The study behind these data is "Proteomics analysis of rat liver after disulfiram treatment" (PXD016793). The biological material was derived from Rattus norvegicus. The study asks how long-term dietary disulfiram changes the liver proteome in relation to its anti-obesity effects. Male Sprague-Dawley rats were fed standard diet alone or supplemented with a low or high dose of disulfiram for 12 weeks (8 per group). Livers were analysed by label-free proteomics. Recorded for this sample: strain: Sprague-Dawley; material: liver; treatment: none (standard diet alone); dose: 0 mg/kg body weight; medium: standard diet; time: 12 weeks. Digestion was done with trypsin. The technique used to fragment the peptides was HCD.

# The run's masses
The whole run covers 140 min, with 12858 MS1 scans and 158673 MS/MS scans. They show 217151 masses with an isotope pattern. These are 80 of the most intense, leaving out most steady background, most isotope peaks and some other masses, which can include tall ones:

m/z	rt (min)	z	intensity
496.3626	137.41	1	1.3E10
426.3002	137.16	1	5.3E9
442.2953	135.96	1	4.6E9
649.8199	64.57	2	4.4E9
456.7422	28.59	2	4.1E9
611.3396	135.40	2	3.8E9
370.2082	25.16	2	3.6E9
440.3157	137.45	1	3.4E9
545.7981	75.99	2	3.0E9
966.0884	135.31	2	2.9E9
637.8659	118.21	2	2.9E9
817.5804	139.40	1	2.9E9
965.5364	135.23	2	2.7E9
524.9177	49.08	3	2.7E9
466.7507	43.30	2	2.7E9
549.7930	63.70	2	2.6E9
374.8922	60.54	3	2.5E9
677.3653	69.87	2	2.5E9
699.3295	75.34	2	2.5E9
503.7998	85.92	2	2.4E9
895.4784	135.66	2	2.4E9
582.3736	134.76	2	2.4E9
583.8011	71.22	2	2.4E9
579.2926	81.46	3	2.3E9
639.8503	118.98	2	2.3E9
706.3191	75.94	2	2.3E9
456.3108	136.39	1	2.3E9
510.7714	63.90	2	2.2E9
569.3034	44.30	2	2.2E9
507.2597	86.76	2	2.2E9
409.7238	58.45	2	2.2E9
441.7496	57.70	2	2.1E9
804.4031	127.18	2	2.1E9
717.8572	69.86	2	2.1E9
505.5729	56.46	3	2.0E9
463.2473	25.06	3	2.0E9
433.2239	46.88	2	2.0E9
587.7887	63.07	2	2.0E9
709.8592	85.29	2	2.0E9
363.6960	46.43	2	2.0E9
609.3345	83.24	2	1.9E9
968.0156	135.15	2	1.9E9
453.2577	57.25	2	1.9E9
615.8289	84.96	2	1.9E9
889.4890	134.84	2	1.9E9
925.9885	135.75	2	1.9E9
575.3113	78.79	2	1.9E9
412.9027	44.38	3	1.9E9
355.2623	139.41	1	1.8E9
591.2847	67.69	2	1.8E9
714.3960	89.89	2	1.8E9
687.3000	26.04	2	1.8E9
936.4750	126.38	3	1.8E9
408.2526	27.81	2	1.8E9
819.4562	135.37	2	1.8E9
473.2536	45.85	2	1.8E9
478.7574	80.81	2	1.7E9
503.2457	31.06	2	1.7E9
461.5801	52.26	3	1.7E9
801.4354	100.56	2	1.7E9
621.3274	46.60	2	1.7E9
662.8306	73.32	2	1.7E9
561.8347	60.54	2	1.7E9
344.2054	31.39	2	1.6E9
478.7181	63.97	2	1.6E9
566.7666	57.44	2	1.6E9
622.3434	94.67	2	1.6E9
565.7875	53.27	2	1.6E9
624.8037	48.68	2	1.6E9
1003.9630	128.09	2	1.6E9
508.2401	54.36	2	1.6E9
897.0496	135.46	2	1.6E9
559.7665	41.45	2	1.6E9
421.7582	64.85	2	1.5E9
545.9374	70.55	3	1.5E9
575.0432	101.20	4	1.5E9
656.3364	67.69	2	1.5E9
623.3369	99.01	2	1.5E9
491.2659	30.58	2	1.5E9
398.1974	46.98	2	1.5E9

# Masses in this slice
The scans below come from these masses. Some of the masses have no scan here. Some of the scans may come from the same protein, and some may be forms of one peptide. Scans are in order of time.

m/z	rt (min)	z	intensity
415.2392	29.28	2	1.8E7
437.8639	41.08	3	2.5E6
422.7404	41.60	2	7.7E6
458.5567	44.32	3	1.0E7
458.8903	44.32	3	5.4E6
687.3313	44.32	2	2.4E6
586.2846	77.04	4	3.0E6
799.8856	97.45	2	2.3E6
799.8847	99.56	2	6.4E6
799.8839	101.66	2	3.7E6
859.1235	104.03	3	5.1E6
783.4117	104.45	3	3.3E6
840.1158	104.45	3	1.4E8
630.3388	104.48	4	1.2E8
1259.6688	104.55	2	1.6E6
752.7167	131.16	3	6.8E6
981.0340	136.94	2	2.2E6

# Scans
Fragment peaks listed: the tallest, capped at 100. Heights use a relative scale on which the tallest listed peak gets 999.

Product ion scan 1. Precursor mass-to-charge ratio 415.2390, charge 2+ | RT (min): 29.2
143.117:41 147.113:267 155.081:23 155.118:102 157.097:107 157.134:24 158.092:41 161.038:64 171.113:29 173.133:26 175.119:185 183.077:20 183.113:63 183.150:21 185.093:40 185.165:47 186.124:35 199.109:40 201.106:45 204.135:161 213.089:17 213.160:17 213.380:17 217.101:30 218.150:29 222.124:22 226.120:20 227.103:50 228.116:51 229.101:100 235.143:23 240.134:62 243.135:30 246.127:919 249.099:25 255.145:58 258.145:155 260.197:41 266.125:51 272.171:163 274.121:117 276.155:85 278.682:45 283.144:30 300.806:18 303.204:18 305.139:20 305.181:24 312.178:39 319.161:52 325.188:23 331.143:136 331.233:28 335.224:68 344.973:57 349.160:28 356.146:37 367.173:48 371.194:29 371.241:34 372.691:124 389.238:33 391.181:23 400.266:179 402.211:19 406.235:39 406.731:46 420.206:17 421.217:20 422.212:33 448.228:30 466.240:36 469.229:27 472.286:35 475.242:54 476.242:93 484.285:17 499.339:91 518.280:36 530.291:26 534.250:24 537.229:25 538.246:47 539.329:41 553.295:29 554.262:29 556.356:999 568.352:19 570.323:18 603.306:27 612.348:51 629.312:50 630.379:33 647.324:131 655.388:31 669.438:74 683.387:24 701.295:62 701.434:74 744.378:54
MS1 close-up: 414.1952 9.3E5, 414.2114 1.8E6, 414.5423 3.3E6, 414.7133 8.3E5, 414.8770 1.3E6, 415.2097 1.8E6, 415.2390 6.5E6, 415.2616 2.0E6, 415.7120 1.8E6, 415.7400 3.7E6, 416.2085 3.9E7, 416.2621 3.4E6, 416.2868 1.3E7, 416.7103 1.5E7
Interpretation: C[Carbamidomethyl]LGVKPR - 0.99
Source protein: Cytochrome P450 2D10 (Cyp2d10, P12939) (or a close relative)
Identified fragments: 175.119 y1 | 272.171 y2 | 400.266 y3 | 499.339 y4 | 556.356 y5 | 278.682 y5^2 | 669.438 y6 | 335.224 y6^2 | 274.121 b2 | 331.143 b3 | 158.092 y1-NH3 | 255.145 y2-NH3 | 539.329 y5-NH3 | 246.127 a2 | 406.235 prec-H2O^2 | 143.117 int(LG-CO) | 157.097 int(GV) | 171.113 int(LG)

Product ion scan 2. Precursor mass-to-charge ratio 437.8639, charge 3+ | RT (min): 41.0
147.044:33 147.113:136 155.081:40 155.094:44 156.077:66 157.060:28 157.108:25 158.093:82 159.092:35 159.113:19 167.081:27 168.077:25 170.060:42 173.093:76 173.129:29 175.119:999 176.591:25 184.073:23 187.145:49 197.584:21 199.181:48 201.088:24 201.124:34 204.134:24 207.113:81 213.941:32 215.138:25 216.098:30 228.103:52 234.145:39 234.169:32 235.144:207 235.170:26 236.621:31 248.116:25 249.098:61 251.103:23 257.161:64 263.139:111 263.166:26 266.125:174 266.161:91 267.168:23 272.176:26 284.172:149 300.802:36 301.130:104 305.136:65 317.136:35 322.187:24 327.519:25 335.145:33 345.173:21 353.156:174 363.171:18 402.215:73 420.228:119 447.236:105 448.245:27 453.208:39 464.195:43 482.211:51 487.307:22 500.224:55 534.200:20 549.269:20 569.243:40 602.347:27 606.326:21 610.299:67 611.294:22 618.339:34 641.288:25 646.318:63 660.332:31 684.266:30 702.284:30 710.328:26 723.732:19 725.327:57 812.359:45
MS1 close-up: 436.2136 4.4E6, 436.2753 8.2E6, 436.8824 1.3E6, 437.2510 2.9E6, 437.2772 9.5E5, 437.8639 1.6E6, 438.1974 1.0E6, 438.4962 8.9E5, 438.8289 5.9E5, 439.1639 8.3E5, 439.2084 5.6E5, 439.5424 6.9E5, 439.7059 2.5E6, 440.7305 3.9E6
Interpretation: HQSFSDYYHK - 0.99
Source protein: Store-operated calcium entry-associated regulatory factor (Saraf, Q6AYN2)
Identified fragments: 147.113 y1 | 284.172 y2 | 447.236 y3 | 610.299 y4 | 725.327 y5 | 363.171 y5^2 | 812.359 y6 | 266.125 b2 | 353.156 b3 | 500.224 b4 | 702.284 b6 | 266.161 y2-H2O | 248.116 b2-H2O | 249.098 b2-NH3 | 335.145 b3-H2O | 168.077 b3-H2O^2 | 482.211 b4-H2O | 569.243 b5-H2O | 684.266 b6-H2O | 464.195 int(YYH)

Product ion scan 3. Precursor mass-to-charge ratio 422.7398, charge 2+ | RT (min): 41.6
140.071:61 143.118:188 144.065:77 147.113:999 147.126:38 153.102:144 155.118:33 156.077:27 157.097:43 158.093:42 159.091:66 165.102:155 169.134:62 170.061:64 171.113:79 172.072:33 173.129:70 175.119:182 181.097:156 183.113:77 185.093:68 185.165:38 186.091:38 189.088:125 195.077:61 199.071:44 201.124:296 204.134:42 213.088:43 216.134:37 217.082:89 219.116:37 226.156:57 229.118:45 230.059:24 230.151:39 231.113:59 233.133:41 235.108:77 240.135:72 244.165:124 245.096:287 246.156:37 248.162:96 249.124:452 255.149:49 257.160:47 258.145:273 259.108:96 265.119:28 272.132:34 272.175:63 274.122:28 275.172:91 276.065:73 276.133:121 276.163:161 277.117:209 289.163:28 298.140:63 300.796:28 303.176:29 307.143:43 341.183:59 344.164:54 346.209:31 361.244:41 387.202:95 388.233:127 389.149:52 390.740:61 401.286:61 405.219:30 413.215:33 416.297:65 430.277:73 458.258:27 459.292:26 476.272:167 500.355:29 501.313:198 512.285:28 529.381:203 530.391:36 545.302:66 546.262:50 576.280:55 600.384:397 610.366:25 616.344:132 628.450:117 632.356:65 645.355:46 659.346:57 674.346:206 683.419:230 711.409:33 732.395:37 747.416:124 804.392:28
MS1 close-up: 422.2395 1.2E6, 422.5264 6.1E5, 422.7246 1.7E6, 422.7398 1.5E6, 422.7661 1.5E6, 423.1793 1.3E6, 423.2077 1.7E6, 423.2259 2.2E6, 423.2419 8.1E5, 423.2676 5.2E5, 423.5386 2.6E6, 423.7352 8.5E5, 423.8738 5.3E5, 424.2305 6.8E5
Interpretation: PM[Oxidation]VIVNR - 0.99
Source protein: Cytochrome P450 2D10 (Cyp2d10, P12939) (or a close relative)
Identified fragments: 175.119 y1 | 289.163 y2 | 388.233 y3 | 501.313 y4 | 600.384 y5 | 747.416 y6 | 245.096 b2 | 344.164 b3 | 158.093 y1-NH3 | 272.132 y2-NH3 | 683.419 y6-CH4SO | 181.097 b2-CH4SO | 390.740 prec-CH4SO^2

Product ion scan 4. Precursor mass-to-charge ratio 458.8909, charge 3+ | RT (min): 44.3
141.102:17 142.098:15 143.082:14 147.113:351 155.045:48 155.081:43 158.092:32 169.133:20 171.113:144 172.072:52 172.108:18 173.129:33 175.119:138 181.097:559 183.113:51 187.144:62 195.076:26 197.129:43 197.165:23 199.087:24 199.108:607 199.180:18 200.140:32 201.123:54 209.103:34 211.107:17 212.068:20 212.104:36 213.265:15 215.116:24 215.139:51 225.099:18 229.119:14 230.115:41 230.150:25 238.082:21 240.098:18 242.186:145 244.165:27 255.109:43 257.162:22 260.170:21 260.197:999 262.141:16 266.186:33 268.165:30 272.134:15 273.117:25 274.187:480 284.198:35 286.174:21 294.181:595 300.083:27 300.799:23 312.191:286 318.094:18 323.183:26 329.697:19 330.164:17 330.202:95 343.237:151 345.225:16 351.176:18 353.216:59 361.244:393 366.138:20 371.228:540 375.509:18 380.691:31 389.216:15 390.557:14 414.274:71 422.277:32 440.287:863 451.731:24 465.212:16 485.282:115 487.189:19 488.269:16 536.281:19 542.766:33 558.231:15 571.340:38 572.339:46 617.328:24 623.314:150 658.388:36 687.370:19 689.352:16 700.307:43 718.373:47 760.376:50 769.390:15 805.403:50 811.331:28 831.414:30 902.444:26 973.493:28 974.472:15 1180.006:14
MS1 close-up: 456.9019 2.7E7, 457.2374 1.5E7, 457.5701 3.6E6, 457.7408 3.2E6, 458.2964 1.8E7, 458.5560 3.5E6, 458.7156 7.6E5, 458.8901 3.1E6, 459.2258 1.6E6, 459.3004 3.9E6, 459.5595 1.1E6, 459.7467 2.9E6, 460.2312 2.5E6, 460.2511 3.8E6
Interpretation: GNTQAAAHSFDVR selected as M+1 - 0.90
Source protein: Protein odr-4 homolog (Odr4, A0A8I6AVP7)
Identified fragments: 175.119 y1 | 274.187 y2 | 389.216 y3 | 536.281 y4 | 623.314 y5 | 760.376 y6 | 380.691 y6^2 | 831.414 y7 | 902.444 y8 | 451.731 y8^2 | 973.493 y9 | 172.072 b2 | 273.117 b3 | 158.092 y1-NH3 | 257.162 y2-NH3 | 542.766 y10-NH3^2 | 155.045 b2-NH3 | 255.109 b3-H2O

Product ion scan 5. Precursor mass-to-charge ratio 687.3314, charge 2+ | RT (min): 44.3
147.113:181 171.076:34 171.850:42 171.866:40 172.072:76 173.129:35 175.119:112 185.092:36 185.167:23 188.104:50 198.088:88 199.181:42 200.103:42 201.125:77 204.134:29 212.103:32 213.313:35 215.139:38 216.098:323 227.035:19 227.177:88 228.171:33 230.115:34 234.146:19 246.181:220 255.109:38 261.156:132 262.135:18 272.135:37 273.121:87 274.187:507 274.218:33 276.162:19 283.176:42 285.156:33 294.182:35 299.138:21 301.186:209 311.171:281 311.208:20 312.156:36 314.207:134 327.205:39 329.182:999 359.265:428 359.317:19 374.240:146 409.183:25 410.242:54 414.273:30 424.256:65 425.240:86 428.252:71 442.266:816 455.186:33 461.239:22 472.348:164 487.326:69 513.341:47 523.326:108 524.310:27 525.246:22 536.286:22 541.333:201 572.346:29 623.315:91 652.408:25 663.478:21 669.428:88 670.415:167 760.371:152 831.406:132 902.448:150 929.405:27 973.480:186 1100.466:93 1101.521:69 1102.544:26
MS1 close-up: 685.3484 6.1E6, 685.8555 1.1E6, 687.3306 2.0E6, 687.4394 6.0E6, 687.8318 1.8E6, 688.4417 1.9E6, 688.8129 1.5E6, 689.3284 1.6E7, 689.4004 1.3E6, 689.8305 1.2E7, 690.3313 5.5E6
Interpretation: GNTQAAAHSFDVR - 0.99
Source protein: Protein odr-4 homolog (Odr4, A0A8I6AVP7)
Identified fragments: 175.119 y1 | 274.187 y2 | 536.286 y4 | 623.315 y5 | 760.371 y6 | 831.406 y7 | 902.448 y8 | 973.480 y9 | 172.072 b2 | 273.121 b3 | 1100.466 b11 | 255.109 b3-H2O | 455.186 b5-NH3 | 525.246 b6-H2O

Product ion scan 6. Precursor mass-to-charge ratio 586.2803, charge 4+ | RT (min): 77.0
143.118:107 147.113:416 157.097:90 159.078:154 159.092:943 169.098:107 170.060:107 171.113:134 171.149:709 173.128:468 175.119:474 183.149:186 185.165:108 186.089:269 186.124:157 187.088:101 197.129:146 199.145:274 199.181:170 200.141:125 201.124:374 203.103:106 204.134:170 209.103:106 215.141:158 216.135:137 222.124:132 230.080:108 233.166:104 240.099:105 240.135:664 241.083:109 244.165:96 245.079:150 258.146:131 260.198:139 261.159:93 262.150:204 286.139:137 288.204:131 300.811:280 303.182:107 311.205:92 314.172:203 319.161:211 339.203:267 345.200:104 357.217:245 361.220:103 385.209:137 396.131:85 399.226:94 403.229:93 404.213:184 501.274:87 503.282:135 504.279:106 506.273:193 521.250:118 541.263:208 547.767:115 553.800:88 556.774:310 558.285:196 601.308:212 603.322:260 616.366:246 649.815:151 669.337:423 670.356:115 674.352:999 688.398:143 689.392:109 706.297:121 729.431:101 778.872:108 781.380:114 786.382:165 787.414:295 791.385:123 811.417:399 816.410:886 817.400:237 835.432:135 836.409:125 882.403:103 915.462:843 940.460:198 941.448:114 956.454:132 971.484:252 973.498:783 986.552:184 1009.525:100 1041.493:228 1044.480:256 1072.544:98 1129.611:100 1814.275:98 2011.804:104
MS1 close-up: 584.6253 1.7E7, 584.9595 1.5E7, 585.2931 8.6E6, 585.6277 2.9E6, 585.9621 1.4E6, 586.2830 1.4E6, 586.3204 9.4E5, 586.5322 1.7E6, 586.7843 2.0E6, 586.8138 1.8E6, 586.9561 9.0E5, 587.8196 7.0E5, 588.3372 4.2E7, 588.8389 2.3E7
Interpretation: SKLDNLDEEWATEHANQVSR - 0.99
Source protein: Protein odr-4 homolog (Odr4, A0A8I6AVP7)
Identified fragments: 175.119 y1 | 262.150 y2 | 361.220 y3 | 603.322 y5 | 674.352 y6 | 811.417 y7 | 940.460 y8 | 1041.493 y9 | 521.250 y9^2 | 556.774 y10^2 | 649.815 y11^2 | 778.872 y13^2 | 216.135 b2 | 558.285 b5 | 1044.480 b9 | 547.767 y10-H2O^2 | 311.205 b3-H2O | 541.263 b5-NH3 | 159.092 Imm-W

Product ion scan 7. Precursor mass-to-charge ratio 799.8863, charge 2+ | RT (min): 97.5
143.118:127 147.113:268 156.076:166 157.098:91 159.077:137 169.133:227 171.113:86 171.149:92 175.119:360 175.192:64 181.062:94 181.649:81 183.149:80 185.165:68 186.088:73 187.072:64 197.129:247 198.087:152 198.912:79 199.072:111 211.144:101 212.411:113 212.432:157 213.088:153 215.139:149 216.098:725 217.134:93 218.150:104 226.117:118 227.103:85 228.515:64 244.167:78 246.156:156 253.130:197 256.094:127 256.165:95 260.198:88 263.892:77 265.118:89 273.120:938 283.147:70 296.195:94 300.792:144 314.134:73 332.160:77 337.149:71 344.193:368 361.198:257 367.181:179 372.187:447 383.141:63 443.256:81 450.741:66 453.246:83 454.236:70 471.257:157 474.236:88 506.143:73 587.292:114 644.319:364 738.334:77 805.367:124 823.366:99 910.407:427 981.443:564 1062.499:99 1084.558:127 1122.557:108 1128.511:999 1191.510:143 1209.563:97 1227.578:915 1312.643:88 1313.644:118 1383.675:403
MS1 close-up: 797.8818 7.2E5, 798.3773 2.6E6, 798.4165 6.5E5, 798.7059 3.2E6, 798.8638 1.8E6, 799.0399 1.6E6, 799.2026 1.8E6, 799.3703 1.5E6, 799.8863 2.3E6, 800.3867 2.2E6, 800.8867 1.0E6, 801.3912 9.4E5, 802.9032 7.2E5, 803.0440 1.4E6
Interpretation: unknown

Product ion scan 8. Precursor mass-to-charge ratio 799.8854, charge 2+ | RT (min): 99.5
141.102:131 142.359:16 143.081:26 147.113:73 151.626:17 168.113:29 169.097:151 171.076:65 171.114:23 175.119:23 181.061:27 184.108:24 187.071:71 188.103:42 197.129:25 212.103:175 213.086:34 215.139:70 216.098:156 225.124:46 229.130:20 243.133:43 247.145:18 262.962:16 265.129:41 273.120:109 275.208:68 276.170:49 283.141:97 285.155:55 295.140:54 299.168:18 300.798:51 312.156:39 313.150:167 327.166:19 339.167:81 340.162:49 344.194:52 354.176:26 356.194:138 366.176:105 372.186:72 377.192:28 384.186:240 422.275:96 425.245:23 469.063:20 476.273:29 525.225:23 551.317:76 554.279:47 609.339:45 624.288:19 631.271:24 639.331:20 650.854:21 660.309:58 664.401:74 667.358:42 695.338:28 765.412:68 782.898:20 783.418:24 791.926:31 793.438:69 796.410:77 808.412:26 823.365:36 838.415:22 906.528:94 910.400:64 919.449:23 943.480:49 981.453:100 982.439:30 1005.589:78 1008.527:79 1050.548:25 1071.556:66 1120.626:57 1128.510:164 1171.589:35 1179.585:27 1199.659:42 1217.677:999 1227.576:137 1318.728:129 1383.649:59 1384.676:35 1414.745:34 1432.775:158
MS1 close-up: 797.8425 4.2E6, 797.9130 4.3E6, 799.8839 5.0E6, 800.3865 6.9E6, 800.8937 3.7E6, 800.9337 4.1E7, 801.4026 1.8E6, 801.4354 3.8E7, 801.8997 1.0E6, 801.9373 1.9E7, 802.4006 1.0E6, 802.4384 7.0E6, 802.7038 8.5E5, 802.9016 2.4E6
Interpretation: SQGVVFASYGPEW[Oxidation]R - 0.75 or anything else - 0.25
Source protein: Cytochrome P450 2D10 (Cyp2d10, P12939), if the peptide is right
Identified fragments: 175.119 y1 | 377.192 y2 | 660.309 y5 | 823.365 y6 | 910.400 y7 | 981.453 y8 | 1128.510 y9 | 1227.576 y10 | 1383.649 y12 | 216.098 b2 | 273.120 b3 | 372.186 b4 | 354.176 b4-H2O | 188.103 a2 | 344.194 a4

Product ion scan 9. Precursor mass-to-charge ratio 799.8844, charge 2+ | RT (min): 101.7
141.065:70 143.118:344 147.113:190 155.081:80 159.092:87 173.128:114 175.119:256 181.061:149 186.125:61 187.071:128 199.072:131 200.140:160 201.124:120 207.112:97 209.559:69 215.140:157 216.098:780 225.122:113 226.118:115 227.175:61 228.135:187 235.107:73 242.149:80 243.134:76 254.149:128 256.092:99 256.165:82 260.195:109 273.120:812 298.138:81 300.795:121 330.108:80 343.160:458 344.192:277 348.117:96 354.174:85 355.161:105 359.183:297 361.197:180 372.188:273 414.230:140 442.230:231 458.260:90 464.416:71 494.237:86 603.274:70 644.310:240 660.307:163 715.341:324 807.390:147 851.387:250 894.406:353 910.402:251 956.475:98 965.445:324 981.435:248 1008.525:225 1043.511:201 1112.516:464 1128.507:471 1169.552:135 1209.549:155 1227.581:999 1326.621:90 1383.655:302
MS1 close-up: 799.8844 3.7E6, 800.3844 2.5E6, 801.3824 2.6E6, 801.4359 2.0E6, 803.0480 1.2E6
Interpretation: SQGVVFASYGP[Oxidation]EWR - 0.25 or SQGVVFASYGPEW[Oxidation]R - 0.05 or anything else - 0.70
The peaks do not settle the modification site.
Source protein: Cytochrome P450 2D10 (Cyp2d10, P12939), if the peptide is right
Identified fragments, taking the likeliest candidate: 175.119 y1 | 361.197 y2 | 660.307 y5 | 910.402 y7 | 981.435 y8 | 1128.507 y9 | 1227.581 y10 | 1326.621 y11 | 1383.655 y12 | 216.098 b2 | 273.120 b3 | 372.188 b4 | 1209.549 y10-H2O | 199.072 b2-NH3 | 256.092 b3-NH3 | 354.174 b4-H2O | 355.161 b4-NH3 | 344.192 a4 | 256.165 int(GVV) | 159.092 Imm-W

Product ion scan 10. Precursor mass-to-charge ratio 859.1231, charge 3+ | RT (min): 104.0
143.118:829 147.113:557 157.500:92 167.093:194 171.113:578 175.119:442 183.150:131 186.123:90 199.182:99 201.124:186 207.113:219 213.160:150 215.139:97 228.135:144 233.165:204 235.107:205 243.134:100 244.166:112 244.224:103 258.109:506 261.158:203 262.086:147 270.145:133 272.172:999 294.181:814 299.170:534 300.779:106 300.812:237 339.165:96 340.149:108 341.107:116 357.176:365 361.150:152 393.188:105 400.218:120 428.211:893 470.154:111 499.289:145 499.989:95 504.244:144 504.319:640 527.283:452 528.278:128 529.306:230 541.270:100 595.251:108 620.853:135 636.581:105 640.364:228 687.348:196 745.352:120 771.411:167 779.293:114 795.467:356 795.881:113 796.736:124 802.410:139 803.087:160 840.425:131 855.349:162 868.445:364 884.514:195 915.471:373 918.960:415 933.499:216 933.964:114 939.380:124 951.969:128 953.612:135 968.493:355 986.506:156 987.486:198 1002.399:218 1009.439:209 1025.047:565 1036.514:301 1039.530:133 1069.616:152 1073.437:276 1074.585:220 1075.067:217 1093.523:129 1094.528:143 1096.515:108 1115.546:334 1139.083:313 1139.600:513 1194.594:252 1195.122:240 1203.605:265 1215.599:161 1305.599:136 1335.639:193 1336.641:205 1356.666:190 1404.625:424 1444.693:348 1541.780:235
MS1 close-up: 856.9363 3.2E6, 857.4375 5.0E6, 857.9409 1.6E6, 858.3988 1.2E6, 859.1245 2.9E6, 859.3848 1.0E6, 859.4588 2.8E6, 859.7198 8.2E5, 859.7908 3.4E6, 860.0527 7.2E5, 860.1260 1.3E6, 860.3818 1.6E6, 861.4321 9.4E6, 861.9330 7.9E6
Interpretation: AVQEVLVTH[Carbamidomethyl]GEDTADRPPVPIFK - 0.75 or anything else - 0.25
Source protein: Cytochrome P450 2D10 (Cyp2d10, P12939) (or a close relative), if the peptide is right
Identified fragments: 147.113 y1 | 294.181 y2 | 504.319 y4 | 620.853 y11^2 | 1541.780 y14 | 771.411 y14^2 | 868.445 y15^2 | 918.960 y16^2 | 968.493 y17^2 | 1025.047 y18^2 | 1074.585 y19^2 | 1139.083 y20^2 | 171.113 b2 | 299.170 b3 | 428.211 b4 | 527.283 b5 | 640.364 b6 | 1335.639 b12 | 1036.514 b19^2 | 1194.594 y21-NH3^2 | 1203.605 b11-NH3 | 143.118 a2 | 400.218 a4 | 499.289 a5 | 339.165 int(VQE-H2O) | 357.176 int(VQE) | 1336.641 b12 13C

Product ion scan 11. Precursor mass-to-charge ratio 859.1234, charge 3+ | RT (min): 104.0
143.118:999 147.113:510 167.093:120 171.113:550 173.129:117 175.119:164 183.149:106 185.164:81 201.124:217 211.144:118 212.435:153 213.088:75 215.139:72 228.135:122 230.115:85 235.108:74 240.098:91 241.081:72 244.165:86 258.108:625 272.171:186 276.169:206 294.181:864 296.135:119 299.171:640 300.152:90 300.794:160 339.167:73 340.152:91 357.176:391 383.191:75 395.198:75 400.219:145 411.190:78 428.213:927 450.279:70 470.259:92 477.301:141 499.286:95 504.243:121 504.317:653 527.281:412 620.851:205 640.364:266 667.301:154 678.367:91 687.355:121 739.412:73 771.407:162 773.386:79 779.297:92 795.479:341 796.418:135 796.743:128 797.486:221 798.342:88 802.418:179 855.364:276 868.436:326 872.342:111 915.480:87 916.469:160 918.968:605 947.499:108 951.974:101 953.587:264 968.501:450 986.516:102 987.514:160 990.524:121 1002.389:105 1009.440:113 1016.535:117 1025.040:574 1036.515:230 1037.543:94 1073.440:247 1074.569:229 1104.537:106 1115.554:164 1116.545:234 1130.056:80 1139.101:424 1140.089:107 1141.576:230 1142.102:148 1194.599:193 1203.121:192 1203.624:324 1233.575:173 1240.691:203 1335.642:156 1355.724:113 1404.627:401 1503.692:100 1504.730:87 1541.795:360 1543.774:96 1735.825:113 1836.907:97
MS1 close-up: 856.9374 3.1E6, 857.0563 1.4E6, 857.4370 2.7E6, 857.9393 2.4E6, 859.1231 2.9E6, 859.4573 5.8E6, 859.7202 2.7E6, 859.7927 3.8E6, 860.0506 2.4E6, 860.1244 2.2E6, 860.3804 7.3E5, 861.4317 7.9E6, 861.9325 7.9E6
Interpretation: AVQEVLVTH[Carbamidomethyl]GEDTADRPPVPIFK - 0.75 or anything else - 0.25
Source protein: Cytochrome P450 2D10 (Cyp2d10, P12939) (or a close relative), if the peptide is right
Identified fragments: 147.113 y1 | 294.181 y2 | 504.317 y4 | 797.486 y7 | 953.587 y8 | 477.301 y8^2 | 1240.691 y11 | 620.851 y11^2 | 1355.724 y12 | 678.367 y12^2 | 1541.795 y14 | 771.407 y14^2 | 868.436 y15^2 | 1836.907 y16 | 918.968 y16^2 | 968.501 y17^2 | 1025.040 y18^2 | 1074.569 y19^2 | 1139.101 y20^2 | 1203.121 y21^2 | 802.418 y21^3 | 171.113 b2 | 299.171 b3 | 428.213 b4 | 527.281 b5 | 640.364 b6 | 1335.642 b12 | 1036.515 b19^2 | 1141.576 b21^2 | 276.169 y2-H2O | 1194.599 y21-NH3^2 | 411.190 b4-NH3 | 1016.535 b9-H2O | 1203.624 b11-NH3 | 143.118 a2 | 400.219 a4 | 499.286 a5 | 173.129 int(VT-CO) | 183.149 int(PI-CO) | 201.124 int(VT) | 211.144 int(PI) | 228.135 int(VQ) | 230.115 int(QE-CO) | 240.098 int(QE-H2O) | 258.108 int(QE) | 296.135 int(TH[Carbamidomethyl]) | 339.167 int(VQE-H2O) | 357.176 int(VQE) | 450.279 int(RPPV) | 470.259 int(QEVL)

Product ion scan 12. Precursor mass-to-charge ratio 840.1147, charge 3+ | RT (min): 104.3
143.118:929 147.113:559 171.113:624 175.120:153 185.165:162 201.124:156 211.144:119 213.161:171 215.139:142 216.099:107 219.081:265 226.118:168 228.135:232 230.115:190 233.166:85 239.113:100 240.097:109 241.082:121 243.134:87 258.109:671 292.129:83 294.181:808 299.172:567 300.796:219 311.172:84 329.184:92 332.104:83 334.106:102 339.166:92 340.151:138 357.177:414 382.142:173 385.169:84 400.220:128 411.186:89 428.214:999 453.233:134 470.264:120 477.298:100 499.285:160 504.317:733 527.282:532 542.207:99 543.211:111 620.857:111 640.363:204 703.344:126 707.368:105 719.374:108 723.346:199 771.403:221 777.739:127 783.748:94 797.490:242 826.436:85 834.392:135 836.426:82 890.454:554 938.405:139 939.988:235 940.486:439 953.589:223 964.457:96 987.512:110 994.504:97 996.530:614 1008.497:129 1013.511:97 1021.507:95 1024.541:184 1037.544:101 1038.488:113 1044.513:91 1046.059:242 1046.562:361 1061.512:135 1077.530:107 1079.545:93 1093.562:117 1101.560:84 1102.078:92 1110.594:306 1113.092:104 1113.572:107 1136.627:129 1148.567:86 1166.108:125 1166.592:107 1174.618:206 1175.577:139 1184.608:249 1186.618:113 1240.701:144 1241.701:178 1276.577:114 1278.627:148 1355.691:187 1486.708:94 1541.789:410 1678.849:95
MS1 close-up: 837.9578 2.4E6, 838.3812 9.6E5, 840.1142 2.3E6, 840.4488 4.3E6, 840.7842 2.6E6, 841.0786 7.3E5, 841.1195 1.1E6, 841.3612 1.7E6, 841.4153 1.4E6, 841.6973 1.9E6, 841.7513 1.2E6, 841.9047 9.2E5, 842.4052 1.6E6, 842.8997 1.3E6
Interpretation: AVQEVLVTHGEDTADRPPVPIFK - 0.99
Source protein: Cytochrome P450 2D10 (Cyp2d10, P12939) (or a close relative)
Identified fragments: 147.113 y1 | 294.181 y2 | 504.317 y4 | 797.490 y7 | 953.589 y8 | 477.298 y8^2 | 1240.701 y11 | 620.857 y11^2 | 1541.789 y14 | 771.403 y14^2 | 1678.849 y15 | 890.454 y16^2 | 939.988 y17^2 | 996.530 y18^2 | 1046.059 y19^2 | 1110.594 y20^2 | 1174.618 y21^2 | 171.113 b2 | 299.172 b3 | 428.214 b4 | 527.282 b5 | 640.363 b6 | 1278.627 b12 | 1113.092 b21^2 | 1186.618 b22^2 | 987.512 y18-H2O^2 | 1037.544 y19-NH3^2 | 1102.078 y20-NH3^2 | 1166.108 y21-NH3^2 | 411.186 b4-NH3 | 143.118 a2 | 400.220 a4 | 499.285 a5 | 185.165 int(VL-CO) | 201.124 int(VT) | 211.144 int(PI) | 213.161 int(VL) | 228.135 int(VQ) | 230.115 int(QE-CO) | 239.113 int(TH) | 240.097 int(QE-H2O) | 258.109 int(QE) | 339.166 int(VQE-H2O) | 357.177 int(VQE) | 940.486 y17^2 13C | 1046.562 y19^2 13C | 1241.701 y11 13C

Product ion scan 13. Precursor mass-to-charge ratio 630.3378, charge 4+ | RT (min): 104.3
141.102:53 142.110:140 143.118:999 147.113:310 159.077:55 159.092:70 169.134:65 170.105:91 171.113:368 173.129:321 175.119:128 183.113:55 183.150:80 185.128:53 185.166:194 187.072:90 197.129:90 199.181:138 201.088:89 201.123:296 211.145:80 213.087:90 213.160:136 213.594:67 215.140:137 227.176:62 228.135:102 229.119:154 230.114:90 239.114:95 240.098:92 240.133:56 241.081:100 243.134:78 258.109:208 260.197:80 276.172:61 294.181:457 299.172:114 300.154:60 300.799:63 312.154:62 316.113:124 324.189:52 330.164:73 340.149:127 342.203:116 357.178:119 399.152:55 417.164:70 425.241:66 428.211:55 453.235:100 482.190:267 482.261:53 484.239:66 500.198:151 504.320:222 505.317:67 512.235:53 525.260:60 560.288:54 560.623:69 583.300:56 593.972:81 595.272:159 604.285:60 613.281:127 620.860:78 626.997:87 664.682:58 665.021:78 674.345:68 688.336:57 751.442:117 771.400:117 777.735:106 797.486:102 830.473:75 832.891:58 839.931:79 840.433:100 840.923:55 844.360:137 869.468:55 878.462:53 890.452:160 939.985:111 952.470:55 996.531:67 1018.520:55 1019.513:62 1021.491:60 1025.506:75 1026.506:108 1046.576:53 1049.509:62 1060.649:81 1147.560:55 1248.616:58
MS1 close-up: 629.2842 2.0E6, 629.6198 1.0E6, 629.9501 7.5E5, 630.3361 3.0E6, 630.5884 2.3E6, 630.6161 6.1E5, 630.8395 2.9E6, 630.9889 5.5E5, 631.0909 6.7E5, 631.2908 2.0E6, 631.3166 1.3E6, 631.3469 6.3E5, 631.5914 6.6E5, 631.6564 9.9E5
Same neutral mass as scan 12, in a different charge state and at about the same time. Shared peaks include scan 12's y2, y4, y7, y11^2, y14^2, y16^2, y17^2 and y18^2.
Interpretation: AVQEVLVTHGEDTADRPPVPIFK - 0.99
Source protein: Cytochrome P450 2D10 (Cyp2d10, P12939) (or a close relative)
Identified fragments: 147.113 y1 | 294.181 y2 | 504.320 y4 | 797.486 y7 | 620.860 y11^2 | 771.400 y14^2 | 839.931 y15^2 | 560.288 y15^3 | 890.452 y16^2 | 593.972 y16^3 | 939.985 y17^2 | 626.997 y17^3 | 996.531 y18^2 | 664.682 y18^3 | 171.113 b2 | 299.172 b3 | 428.211 b4 | 276.172 y2-H2O | 143.118 a2 | 324.189 int(EVL-H2O) | 342.203 int(EVL) | 357.178 int(VQE) | 417.164 int(EDTA) | 560.623 y15^3 13C | 665.021 y18^3 13C | 840.433 y15^2 13C

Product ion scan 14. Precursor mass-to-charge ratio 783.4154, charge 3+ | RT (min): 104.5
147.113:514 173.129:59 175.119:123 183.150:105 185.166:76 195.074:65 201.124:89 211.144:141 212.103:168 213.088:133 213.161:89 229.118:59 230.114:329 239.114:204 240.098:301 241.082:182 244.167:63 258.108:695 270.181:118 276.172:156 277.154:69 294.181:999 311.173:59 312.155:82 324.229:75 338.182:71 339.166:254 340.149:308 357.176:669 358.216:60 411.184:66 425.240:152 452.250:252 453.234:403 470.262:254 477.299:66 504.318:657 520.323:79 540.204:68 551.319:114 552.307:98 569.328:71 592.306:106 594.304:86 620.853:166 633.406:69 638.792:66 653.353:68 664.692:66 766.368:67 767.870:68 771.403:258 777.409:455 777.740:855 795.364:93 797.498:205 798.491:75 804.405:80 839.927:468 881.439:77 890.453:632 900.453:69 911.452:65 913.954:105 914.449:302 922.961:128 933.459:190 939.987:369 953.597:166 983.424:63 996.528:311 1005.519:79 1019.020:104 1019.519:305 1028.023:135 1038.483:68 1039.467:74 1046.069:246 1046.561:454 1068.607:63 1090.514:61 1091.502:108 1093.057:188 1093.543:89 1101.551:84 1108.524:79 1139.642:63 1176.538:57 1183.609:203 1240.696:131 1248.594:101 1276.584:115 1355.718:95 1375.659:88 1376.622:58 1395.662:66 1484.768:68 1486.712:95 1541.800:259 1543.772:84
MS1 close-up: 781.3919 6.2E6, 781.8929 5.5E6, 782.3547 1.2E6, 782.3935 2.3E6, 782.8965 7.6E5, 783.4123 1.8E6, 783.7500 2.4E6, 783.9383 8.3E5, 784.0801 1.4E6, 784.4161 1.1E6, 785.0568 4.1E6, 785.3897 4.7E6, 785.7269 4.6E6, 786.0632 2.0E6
Relative to scan 13, the neutral mass is about 170.10 Da lighter. The two peak together, so the shorter may have broken off the longer in the ion source. Recurring here: scan 13's y7, y11^2, y14^2, y15^2, y16^2, y17^2, y18^2 and y18^3. Moved by the same mass: that scan's b4 to 258.108 (b2 here).
Interpretation: QEVLVTHGEDTADRPPVPIFK - 0.99
Source protein: Cytochrome P450 2D10 (Cyp2d10, P12939) (or a close relative)
Identified fragments: 147.113 y1 | 294.181 y2 | 504.318 y4 | 797.498 y7 | 953.597 y8 | 477.299 y8^2 | 1068.607 y9 | 1139.642 y10 | 1240.696 y11 | 620.853 y11^2 | 1355.718 y12 | 1484.768 y13 | 1541.800 y14 | 771.403 y14^2 | 839.927 y15^2 | 890.453 y16^2 | 939.987 y17^2 | 996.528 y18^2 | 664.692 y18^3 | 1046.069 y19^2 | 258.108 b2 | 357.176 b3 | 470.262 b4 | 569.328 b5 | 1108.524 b10 | 1395.662 b13 | 922.961 b17^2 | 1028.023 b19^2 | 1101.551 b20^2 | 276.172 y2-H2O | 277.154 y2-NH3 | 881.439 y16-H2O^2 | 240.098 b2-H2O | 241.082 b2-NH3 | 339.166 b3-H2O | 340.149 b3-NH3 | 452.250 b4-H2O | 453.234 b4-NH3 | 551.319 b5-H2O | 552.307 b5-NH3 | 653.353 b6-NH3 | 1090.514 b10-H2O | 1091.502 b10-NH3 | 767.870 b14-NH3^2 | 913.954 b17-H2O^2 | 914.449 b17-NH3^2 | 1019.020 b19-H2O^2 | 1019.519 b19-NH3^2 | 1093.057 b20-NH3^2 | 230.114 a2 | 777.409 prec-H2O^3 | 777.740 prec-NH3^3 | 173.129 int(VT-CO) | 183.150 int(PI-CO) | 185.166 int(VL-CO) | 201.124 int(VT) | 211.144 int(PI) | 213.161 int(VL) | 229.118 int(EV) | 239.114 int(TH) | 338.182 int(VTH) | 1046.561 y19^2 13C

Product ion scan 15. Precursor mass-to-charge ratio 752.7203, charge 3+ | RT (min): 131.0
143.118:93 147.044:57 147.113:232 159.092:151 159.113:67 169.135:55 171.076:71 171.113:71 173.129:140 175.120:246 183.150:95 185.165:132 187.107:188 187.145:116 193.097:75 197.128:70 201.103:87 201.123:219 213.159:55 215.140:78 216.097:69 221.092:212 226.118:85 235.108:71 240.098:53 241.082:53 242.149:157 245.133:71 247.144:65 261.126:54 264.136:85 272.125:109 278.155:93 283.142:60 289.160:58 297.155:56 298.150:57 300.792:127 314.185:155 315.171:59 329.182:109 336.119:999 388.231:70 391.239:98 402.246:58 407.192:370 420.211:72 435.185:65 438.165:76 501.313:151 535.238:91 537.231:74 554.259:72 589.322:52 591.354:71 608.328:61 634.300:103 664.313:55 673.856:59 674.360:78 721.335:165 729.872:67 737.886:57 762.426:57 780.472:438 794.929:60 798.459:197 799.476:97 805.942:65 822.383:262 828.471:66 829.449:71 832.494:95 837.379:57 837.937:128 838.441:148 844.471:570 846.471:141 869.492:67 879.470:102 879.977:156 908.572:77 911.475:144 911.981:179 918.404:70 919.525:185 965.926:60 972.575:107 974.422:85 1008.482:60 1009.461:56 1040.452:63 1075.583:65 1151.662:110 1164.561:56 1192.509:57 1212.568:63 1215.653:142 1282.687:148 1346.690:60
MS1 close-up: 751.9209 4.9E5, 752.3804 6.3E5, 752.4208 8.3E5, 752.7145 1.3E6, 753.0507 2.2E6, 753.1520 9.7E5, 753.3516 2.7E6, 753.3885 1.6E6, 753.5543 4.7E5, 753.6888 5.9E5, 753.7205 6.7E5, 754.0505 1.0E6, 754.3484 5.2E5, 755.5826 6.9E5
Relative to scan 3, the neutral mass is about 1411.67 Da heavier. Shared peaks include that scan's y1, y2, y3 and y4.
Interpretation: YGDVFSLQMGWKPM[Oxidation]VIVNR - 0.90
Source protein: Cytochrome P450 2D10 (Cyp2d10, P12939)
Identified fragments: 175.120 y1 | 289.160 y2 | 388.231 y3 | 501.313 y4 | 844.471 y7 | 972.575 y8 | 1215.653 y10 | 608.328 y10^2 | 1346.690 y11 | 673.856 y11^2 | 737.886 y12^2 | 837.937 y14^2 | 911.475 y15^2 | 221.092 b2 | 336.119 b3 | 435.185 b4 | 780.472 y7-CH4SO | 1151.662 y10-CH4SO | 805.942 y14-CH4SO^2 | 193.097 a2 | 407.192 a4 | 272.125 int(GDV) | 329.182 int(SLQ) | 159.092 Imm-W | 674.360 y11^2 13C | 838.441 y14^2 13C | 911.981 y15^2 13C

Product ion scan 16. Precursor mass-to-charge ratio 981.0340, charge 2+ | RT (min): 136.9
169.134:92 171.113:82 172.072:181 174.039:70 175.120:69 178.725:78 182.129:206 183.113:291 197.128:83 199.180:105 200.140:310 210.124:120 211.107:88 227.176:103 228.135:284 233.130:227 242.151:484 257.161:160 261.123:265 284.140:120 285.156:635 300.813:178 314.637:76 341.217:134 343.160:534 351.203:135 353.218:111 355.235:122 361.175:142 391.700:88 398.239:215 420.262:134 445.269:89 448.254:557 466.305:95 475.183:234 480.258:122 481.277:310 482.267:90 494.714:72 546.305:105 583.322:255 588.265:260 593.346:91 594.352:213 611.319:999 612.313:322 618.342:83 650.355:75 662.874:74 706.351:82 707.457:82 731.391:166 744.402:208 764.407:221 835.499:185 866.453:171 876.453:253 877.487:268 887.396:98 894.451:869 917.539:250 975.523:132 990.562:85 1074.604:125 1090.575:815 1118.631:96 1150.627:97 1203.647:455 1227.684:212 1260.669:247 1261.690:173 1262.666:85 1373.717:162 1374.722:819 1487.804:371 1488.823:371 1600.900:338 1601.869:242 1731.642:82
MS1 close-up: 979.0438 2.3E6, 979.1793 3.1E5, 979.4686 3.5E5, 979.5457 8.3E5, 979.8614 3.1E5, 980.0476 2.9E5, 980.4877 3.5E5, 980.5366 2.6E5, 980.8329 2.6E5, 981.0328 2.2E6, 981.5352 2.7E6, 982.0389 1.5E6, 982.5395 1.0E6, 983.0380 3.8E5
Interpretation: YPPGPVPWPVLGNLLQVD - 0.95
Source protein: Cytochrome P450 2D10 (Cyp2d10, P12939) (or a close relative)
Identified fragments: 361.175 y3 | 261.123 b2 | 611.319 b6 | 894.451 b8 | 1090.575 b10 | 1203.647 b11 | 1260.669 b12 | 1374.722 b13 | 1487.804 b14 | 1600.900 b15 | 343.160 y3-H2O | 233.130 a2 | 583.322 a6 | 866.453 a8 | 285.156 int(LGN) | 341.217 int(NLL) | 351.203 int(PGPV) | 355.235 int(LLQ) | 398.239 int(LGNL) | 448.254 int(PPGPV) | 480.258 int(PVPW) | 481.277 int(PVLGN) | 593.346 int(PWPVL)

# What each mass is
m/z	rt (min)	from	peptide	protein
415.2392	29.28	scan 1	C[Carbamidomethyl]LGVKPR	Cyp2d10 (or a close relative)
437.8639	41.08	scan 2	HQSFSDYYHK	Saraf
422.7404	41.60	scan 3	PM[Oxidation]VIVNR	Cyp2d10 (or a close relative)
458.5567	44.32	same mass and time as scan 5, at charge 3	GNTQAAAHSFDVR	Odr4
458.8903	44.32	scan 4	GNTQAAAHSFDVR selected as M+1	Odr4
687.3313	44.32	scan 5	GNTQAAAHSFDVR	Odr4
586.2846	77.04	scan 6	SKLDNLDEEWATEHANQVSR	Odr4
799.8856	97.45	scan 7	unlabelled	-
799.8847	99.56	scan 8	SQGVVFASYGPEW[Oxidation]R (uncertain)	Cyp2d10, if the peptide is right
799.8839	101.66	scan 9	SQGVVFASYGP[Oxidation]EWR (only a guess)	Cyp2d10, if the peptide is right
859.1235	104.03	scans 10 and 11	AVQEVLVTH[Carbamidomethyl]GEDTADRPPVPIFK (uncertain)	Cyp2d10 (or a close relative), if the peptide is right
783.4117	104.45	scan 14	QEVLVTHGEDTADRPPVPIFK	Cyp2d10 (or a close relative)
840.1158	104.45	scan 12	AVQEVLVTHGEDTADRPPVPIFK	Cyp2d10 (or a close relative)
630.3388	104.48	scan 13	AVQEVLVTHGEDTADRPPVPIFK	Cyp2d10 (or a close relative)
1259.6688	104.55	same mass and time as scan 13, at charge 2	AVQEVLVTHGEDTADRPPVPIFK	Cyp2d10 (or a close relative)
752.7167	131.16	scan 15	YGDVFSLQMGWKPM[Oxidation]VIVNR	Cyp2d10
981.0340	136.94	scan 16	YPPGPVPWPVLGNLLQVD	Cyp2d10 (or a close relative)

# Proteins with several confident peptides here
- Scans 1, 3, 12, 13, 14, 15 and 16: 6 peptides of Cytochrome P450 2D10 (Cyp2d10, P12939). These scans cover residues 36-53, 68-86 and 89-118 of its 504 residues. 5 of the peptides could also come from a close relative. Scans 8, 9, 10 and 11 may belong here too.
- Scans 4, 5 and 6: 2 peptides of Protein odr-4 homolog (Odr4, A0A8I6AVP7). These scans cover residues 62-81 and 242-254 of its 447 residues.